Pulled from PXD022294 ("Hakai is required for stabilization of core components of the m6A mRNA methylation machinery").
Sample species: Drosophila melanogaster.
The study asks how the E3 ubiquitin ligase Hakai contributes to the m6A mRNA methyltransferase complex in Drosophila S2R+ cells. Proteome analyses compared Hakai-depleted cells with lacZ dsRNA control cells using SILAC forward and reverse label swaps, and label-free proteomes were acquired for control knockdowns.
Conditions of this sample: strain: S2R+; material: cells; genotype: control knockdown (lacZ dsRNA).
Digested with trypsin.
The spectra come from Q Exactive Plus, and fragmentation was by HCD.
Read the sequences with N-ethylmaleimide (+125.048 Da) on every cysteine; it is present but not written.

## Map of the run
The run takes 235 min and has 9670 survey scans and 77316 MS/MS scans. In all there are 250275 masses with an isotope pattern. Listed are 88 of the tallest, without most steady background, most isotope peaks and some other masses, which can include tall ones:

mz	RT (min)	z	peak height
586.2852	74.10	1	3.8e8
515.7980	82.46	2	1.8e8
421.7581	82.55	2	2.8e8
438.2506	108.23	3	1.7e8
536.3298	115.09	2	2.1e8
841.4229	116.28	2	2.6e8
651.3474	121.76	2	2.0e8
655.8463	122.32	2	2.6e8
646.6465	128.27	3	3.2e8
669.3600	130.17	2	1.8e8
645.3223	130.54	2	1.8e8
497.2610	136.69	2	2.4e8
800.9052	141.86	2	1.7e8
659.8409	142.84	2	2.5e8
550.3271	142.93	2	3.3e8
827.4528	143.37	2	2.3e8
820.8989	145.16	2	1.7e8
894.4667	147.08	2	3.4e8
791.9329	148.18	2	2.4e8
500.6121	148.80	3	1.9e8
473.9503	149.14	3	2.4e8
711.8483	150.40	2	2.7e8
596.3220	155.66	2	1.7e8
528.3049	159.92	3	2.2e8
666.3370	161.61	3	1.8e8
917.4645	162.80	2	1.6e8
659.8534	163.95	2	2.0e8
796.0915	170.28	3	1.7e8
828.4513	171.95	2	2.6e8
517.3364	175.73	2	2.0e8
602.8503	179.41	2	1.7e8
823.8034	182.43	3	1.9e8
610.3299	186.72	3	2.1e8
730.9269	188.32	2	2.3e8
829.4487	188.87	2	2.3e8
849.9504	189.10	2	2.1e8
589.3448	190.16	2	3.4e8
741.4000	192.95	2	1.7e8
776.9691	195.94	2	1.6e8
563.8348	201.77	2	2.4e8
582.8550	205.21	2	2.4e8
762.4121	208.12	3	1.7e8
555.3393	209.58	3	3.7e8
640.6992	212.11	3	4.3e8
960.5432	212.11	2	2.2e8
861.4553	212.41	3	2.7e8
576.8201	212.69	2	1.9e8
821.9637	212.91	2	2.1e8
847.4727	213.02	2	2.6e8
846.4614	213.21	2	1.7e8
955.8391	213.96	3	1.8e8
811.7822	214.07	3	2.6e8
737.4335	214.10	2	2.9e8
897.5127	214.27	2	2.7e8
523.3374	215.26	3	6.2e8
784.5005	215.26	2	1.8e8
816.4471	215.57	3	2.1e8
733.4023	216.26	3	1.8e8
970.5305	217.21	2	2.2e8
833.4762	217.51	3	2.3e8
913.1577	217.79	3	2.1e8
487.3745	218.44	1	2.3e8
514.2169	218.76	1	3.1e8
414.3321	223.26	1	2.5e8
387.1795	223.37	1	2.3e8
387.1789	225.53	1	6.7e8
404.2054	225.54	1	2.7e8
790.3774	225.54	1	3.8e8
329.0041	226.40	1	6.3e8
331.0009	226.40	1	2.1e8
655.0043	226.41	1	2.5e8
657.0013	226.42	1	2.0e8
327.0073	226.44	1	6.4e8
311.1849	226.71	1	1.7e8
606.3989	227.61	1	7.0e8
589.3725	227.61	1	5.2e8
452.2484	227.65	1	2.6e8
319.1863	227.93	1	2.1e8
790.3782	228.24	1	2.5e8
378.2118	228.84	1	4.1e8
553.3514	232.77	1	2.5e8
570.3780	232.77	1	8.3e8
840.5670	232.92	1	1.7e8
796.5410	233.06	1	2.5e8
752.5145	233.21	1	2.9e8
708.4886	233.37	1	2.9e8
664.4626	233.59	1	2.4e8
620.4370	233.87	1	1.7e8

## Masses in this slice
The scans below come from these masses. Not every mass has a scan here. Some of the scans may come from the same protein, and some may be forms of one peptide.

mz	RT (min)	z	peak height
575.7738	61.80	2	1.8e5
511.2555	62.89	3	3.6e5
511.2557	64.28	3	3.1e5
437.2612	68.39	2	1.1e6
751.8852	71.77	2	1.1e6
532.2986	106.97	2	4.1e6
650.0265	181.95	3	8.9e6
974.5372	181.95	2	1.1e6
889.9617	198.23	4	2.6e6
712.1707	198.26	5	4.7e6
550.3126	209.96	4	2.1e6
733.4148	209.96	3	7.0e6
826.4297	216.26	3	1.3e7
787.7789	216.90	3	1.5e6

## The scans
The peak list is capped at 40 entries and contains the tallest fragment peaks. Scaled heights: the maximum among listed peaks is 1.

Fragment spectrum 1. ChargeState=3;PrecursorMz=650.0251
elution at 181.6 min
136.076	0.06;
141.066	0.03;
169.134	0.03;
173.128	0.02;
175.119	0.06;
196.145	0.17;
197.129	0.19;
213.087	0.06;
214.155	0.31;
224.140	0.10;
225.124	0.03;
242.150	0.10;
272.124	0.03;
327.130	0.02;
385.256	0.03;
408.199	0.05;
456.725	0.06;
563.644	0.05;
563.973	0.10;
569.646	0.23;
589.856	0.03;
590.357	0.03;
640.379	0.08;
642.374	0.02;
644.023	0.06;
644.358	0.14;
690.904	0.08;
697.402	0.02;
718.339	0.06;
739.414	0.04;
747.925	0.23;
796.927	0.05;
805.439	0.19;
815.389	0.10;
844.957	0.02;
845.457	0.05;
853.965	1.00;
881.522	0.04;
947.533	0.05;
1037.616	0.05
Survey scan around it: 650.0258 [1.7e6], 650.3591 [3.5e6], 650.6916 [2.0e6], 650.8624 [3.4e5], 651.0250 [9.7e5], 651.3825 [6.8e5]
Sequence: QLPDNTTYTLIFRPLR, 0.99
Fragment annotation:
175.119 y1
385.256 y3
589.856 y9²⁺
640.379 y10²⁺
690.904 y11²⁺
747.925 y12²⁺
805.439 y13²⁺
853.965 y14²⁺
569.646 y14³⁺
242.150 b2
739.414 y12-NH3²⁺
796.927 y13-NH3²⁺
844.957 y14-H2O²⁺
845.457 y14-NH3²⁺
224.140 b2-H2O
225.124 b2-NH3
214.155 a2
644.023 precursor-H2O³⁺
213.087 internal PD
327.130 internal PDN
136.076 immonium Y
590.357 y9²⁺ M+1

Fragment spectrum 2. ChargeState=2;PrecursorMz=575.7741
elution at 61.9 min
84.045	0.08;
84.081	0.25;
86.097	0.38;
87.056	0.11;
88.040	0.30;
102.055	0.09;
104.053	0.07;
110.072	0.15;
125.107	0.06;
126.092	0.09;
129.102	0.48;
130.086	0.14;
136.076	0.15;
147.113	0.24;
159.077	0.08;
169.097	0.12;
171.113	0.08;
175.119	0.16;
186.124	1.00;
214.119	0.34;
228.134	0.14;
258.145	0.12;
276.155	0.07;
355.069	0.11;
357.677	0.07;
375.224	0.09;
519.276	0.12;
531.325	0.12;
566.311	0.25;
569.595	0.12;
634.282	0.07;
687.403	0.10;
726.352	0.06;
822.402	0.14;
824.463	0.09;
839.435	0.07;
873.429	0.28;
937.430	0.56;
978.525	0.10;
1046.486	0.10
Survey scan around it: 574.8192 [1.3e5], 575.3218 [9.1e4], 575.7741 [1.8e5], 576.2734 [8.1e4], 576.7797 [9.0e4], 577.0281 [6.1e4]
Sequence: NVDGM(ox)VGSLDK, 0.99
Fragment annotation:
147.113 y1
375.224 y3
519.276 y5
822.402 y8
937.430 y9
214.119 b2
129.102 y1-H2O
130.086 y1-NH3
873.429 y9-CH4SO
87.056 a1
186.124 a2
258.145 internal GSL
84.081 immonium K-NH3
86.097 immonium L/I
88.040 immonium D
104.053 immonium M

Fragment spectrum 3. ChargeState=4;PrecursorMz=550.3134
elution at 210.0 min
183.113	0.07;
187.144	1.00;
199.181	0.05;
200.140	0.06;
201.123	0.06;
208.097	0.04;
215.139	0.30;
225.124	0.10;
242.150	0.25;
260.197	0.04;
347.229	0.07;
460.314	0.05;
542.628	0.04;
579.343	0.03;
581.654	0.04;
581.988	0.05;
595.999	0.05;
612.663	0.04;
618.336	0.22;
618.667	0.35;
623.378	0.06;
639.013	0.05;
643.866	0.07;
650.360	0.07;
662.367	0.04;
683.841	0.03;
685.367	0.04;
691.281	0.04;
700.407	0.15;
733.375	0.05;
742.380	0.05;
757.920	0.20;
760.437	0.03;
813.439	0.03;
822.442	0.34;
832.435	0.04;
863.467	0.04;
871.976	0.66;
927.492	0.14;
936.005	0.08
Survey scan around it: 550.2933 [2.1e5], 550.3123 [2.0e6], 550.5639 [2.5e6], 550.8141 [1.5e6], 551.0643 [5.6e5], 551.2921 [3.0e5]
Sequence: TLLQVEDIERLQHYLSLK, 0.90
Fragment annotation:
260.197 y2
347.229 y3
460.314 y4
623.378 y5
760.437 y6
579.343 y9²⁺
643.866 y10²⁺
700.407 y11²⁺
757.920 y12²⁺
822.442 y13²⁺
871.976 y14²⁺
581.654 y14³⁺
936.005 y15²⁺
215.139 b2
813.439 y13-H2O²⁺
863.467 y14-NH3²⁺
927.492 y15-NH3²⁺
187.144 a2
183.113 internal LS-H2O
201.123 internal LS
242.150 internal LQ
581.988 y14³⁺ M+1

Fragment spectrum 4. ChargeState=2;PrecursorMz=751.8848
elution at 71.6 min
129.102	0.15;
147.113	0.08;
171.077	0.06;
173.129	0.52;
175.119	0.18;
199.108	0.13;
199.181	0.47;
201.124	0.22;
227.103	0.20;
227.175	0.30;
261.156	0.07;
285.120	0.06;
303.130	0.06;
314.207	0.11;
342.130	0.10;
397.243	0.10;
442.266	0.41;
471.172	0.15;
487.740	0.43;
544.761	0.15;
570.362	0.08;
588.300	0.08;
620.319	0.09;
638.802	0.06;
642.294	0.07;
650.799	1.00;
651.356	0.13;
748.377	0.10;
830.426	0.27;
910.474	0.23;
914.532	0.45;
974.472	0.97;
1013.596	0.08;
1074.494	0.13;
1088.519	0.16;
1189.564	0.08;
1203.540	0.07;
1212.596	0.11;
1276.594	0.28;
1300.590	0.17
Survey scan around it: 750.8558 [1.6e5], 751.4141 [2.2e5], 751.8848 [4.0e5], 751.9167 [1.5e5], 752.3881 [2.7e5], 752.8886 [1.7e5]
Sequence: LISTNPEQM(ox)QAVR, 0.99
Fragment annotation:
175.119 y1
620.319 y5
748.377 y6
974.472 y8
487.740 y8²⁺
1088.519 y9
544.761 y9²⁺
1189.564 y10
1276.594 y11
638.802 y11²⁺
227.175 b2
314.207 b3
910.474 y8-CH4SO
1212.596 y11-CH4SO
397.243 b4-H2O
199.181 a2
199.108 internal PE-CO
227.103 internal PE
285.120 internal STN-H2O
303.130 internal STN
Another precursor seems to contribute: TVPEDEPTIEENK/2 at m/z 750.86, with y1 147.113, b2 201.124, y2 261.156, y7 830.426, y9 1074.494, y10 1203.540, y11 1300.590

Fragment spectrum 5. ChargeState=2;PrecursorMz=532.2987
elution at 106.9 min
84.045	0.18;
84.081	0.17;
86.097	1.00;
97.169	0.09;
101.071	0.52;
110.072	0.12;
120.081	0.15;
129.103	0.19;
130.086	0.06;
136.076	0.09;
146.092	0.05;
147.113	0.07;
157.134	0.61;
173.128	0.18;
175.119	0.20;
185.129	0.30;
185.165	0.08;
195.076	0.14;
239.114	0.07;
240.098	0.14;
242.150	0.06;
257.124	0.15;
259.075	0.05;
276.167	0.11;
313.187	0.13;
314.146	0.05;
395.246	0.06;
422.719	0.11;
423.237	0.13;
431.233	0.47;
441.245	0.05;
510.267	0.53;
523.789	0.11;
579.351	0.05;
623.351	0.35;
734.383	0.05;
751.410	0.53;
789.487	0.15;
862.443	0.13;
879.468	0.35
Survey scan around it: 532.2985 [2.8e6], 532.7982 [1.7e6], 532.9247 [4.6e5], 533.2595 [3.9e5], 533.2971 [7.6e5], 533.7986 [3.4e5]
Sequence: ALQQLSFTR, 0.99
Fragment annotation:
175.119 y1
276.167 y2
423.237 y3
510.267 y4
623.351 y5
751.410 y6
879.468 y7
185.129 b2
313.187 b3
441.245 b4
734.383 y6-NH3
862.443 y7-NH3
431.233 y7-H2O²⁺
157.134 a2
523.789 precursor-NH3²⁺
242.150 internal LQ
257.124 internal QQ
84.045 immonium Q-NH3
86.097 immonium L/I
101.071 immonium Q
120.081 immonium F

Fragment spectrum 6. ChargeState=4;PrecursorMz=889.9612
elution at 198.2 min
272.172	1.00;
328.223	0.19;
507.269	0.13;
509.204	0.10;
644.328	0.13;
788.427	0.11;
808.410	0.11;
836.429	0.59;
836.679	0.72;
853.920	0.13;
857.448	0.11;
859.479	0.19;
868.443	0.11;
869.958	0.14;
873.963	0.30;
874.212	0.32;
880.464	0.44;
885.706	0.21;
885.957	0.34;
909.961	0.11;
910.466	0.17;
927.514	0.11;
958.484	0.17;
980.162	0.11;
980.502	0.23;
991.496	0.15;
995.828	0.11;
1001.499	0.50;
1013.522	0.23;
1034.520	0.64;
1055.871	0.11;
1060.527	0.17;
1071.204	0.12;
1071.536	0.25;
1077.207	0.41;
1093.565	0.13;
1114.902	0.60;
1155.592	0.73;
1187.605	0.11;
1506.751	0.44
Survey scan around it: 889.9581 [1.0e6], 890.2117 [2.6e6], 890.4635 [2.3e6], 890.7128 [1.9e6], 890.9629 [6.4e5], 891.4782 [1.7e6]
Sequence: TLLQVEDIERLQHYLSLKQSEM(ox)ELHQFGR, 0.90
Fragment annotation:
507.269 y4
644.328 y5
909.961 y15²⁺
991.496 y16²⁺
958.484 y23³⁺
1001.499 y24³⁺
1034.520 y25³⁺
1077.207 y26³⁺
1114.902 y27³⁺
836.429 y27⁴⁺
328.223 b3
788.427 b13²⁺
869.958 b14²⁺
868.443 y7-H2O
873.963 precursor-CH4SO⁴⁺
885.706 precursor-NH3⁴⁺
836.679 y27⁴⁺ M+1
874.212 precursor-CH4SO⁴⁺ M+1
885.957 precursor-NH3⁴⁺ M+1
910.466 y15²⁺ M+1

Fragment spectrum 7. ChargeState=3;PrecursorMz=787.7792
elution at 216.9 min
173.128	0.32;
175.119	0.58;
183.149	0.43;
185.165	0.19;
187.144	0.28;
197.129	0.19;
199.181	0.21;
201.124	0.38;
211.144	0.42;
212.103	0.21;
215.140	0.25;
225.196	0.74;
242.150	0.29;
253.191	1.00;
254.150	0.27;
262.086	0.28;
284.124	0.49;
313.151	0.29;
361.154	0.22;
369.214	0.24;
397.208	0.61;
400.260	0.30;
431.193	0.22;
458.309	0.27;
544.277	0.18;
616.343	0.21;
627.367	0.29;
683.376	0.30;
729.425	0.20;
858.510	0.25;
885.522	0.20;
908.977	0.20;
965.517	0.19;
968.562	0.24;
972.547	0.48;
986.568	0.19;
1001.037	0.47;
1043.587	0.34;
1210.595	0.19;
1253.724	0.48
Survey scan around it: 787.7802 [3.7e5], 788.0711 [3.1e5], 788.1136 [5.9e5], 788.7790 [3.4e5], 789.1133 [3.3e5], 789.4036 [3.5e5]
Sequence: (+26)-ILFPGEIPNTPLASGVLQLNNK, 0.40
Fragment annotation:
616.343 y5
729.425 y6
885.522 y8
972.547 y9
1043.587 y10
1253.724 y12
627.367 y12²⁺
253.191 b2
400.260 b3
683.376 b6
225.196 a2
284.124 internal PGE
313.151 internal PNT
369.214 internal PLAS
397.208 internal PGEI
431.193 internal FPGE

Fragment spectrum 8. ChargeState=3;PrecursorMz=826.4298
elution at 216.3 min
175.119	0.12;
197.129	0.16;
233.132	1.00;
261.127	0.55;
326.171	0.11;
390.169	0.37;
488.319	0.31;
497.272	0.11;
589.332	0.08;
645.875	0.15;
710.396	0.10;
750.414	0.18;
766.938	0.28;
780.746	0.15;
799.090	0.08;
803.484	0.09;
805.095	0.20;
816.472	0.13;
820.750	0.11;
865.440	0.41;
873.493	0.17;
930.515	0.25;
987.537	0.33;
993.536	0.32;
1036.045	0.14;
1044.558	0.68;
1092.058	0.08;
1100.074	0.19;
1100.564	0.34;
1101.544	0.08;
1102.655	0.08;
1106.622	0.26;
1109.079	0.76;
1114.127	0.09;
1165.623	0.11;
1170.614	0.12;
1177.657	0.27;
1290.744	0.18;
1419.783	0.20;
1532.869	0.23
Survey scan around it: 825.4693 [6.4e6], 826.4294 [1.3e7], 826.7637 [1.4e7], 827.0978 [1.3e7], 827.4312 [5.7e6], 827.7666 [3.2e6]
Sequence: M(ox)LENNNNVLELALKDFDSILR, 0.99
Fragment annotation:
175.119 y1
488.319 y4
750.414 y6
865.440 y7
993.536 y8
497.272 y8²⁺
1106.622 y9
1177.657 y10
589.332 y10²⁺
1290.744 y11
645.875 y11²⁺
1419.783 y12
710.396 y12²⁺
1532.869 y13
766.938 y13²⁺
816.472 y14²⁺
873.493 y15²⁺
930.515 y16²⁺
987.537 y17²⁺
1044.558 y18²⁺
1109.079 y19²⁺
1165.623 y20²⁺
261.127 b2
390.169 b3
1036.045 y18-NH3²⁺
1100.074 y19-H2O²⁺
1100.564 y19-NH3²⁺
197.129 b2-CH4SO
326.171 b3-CH4SO
233.132 a2
805.095 precursor-CH4SO³⁺
820.750 precursor-NH3³⁺

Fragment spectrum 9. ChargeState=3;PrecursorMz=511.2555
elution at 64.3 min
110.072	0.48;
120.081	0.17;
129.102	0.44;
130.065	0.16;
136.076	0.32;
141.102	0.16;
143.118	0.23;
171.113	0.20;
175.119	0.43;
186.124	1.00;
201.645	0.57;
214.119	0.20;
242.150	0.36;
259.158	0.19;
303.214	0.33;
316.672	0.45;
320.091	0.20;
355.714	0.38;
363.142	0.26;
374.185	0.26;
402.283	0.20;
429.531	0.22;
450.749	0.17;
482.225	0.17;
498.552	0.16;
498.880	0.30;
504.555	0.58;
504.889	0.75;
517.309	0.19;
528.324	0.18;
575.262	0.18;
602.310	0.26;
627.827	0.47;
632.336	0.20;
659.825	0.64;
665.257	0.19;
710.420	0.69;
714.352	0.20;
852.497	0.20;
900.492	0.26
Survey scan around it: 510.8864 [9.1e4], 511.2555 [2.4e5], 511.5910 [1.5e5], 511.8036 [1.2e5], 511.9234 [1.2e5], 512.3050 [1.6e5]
Relative to scan 2, this peptide measures about 381.21 Da heavier. The peaks in common include scan 2's b2. Shifted by that mass: scan 2's y1 to 528.324 (y4 here), y5 to 900.492 (y8 here).
Sequence: NVDGM(ox)VGSLDKQPR, 0.90
Fragment annotation:
175.119 y1
528.324 y4
900.492 y8
450.749 y8²⁺
602.310 y11²⁺
659.825 y12²⁺
214.119 b2
627.827 y12-CH4SO²⁺
186.124 a2
320.091 internal DGM(ox)

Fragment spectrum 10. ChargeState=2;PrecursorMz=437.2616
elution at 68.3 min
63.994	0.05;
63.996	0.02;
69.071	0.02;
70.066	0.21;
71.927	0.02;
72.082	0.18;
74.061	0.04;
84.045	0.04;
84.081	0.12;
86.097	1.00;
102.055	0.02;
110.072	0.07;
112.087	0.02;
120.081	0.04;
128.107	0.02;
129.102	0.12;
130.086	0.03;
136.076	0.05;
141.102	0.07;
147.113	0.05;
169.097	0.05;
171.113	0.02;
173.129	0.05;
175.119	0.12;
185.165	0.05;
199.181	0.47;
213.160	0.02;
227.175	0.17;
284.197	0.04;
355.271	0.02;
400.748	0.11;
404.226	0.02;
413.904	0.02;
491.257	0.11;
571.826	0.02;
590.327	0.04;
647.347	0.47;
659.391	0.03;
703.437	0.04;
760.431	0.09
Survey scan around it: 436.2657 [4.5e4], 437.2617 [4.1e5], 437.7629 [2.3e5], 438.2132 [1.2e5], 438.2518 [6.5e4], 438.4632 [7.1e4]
Sequence: ILGVSTQR, 0.99
Fragment annotation:
175.119 y1
404.226 y3
491.257 y4
590.327 y5
647.347 y6
760.431 y7
227.175 b2
284.197 b3
199.181 a2
171.113 internal LG
72.082 immonium V
74.061 immonium T
84.045 immonium Q-NH3
86.097 immonium L/I
112.087 immonium R-NH3

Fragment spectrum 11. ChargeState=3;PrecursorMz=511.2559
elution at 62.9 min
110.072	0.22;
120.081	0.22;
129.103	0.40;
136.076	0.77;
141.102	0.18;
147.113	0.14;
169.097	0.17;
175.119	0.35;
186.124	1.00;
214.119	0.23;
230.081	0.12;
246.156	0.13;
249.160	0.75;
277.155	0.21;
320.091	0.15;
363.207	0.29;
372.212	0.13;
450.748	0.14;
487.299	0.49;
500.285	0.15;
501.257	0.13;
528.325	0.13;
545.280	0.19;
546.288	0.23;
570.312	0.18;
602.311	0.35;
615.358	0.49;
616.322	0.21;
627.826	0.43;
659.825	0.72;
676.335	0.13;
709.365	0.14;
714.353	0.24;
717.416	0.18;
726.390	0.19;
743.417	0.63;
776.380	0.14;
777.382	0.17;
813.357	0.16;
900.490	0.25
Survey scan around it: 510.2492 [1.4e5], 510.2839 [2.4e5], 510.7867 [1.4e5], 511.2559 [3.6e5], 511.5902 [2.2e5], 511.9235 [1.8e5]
Same precursor as scan 9. Recurring here: that scan's b2, y1, y4, y8, y8²⁺, y11²⁺ and y12²⁺.
Sequence: NVDGM(ox)VGSLDKQPR, 0.99
Fragment annotation:
175.119 y1
528.325 y4
900.490 y8
450.748 y8²⁺
500.285 y9²⁺
602.311 y11²⁺
659.825 y12²⁺
709.365 y13²⁺
214.119 b2
570.312 y11-CH4SO²⁺
627.826 y12-CH4SO²⁺
186.124 a2
320.091 internal DGM(ox)

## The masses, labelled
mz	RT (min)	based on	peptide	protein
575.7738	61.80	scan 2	NVDGM(ox)VGSLDK	Uncharacterized protein, isoform B (A1Z9K0)
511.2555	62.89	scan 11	NVDGM(ox)VGSLDKQPR	Uncharacterized protein, isoform B (A1Z9K0)
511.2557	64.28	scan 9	NVDGM(ox)VGSLDKQPR	Uncharacterized protein, isoform B (A1Z9K0)
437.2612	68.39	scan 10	ILGVSTQR	Uncharacterized protein, isoform B (A1Z9K0)
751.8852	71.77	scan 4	LISTNPEQM(ox)QAVR	Uncharacterized protein, isoform B (A1Z9K0)
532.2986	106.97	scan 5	ALQQLSFTR	Uncharacterized protein, isoform B (A1Z9K0)
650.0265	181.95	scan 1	QLPDNTTYTLIFRPLR	Uncharacterized protein, isoform B (A1Z9K0)
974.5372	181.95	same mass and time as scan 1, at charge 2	QLPDNTTYTLIFRPLR	Uncharacterized protein, isoform B (A1Z9K0)
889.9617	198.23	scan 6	TLLQVEDIERLQHYLSLKQSEM(ox)ELHQFGR	Uncharacterized protein, isoform B (A1Z9K0)
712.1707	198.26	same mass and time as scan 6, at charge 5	TLLQVEDIERLQHYLSLKQSEM(ox)ELHQFGR	Uncharacterized protein, isoform B (A1Z9K0)
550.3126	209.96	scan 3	TLLQVEDIERLQHYLSLK	Uncharacterized protein, isoform B (A1Z9K0)
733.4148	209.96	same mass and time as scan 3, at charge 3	TLLQVEDIERLQHYLSLK	Uncharacterized protein, isoform B (A1Z9K0)
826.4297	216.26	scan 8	M(ox)LENNNNVLELALKDFDSILR	Uncharacterized protein, isoform B (A1Z9K0)
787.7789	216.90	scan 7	(+26)-ILFPGEIPNTPLASGVLQLNNK (only a guess)	Uncharacterized protein, isoform B (A1Z9K0), if the peptide is right

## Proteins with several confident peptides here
- Scans 1, 2, 3, 4, 5, 6, 8, 9, 10 and 11: 9 peptides of Uncharacterized protein, isoform B (EP(2)2054, A1Z9K0). These scans cover residues 421-449, 490-510, 514-527, 533-540, 548-563, 572-580 and 609-621 of its 1333 residues. Scan 7 may belong here too.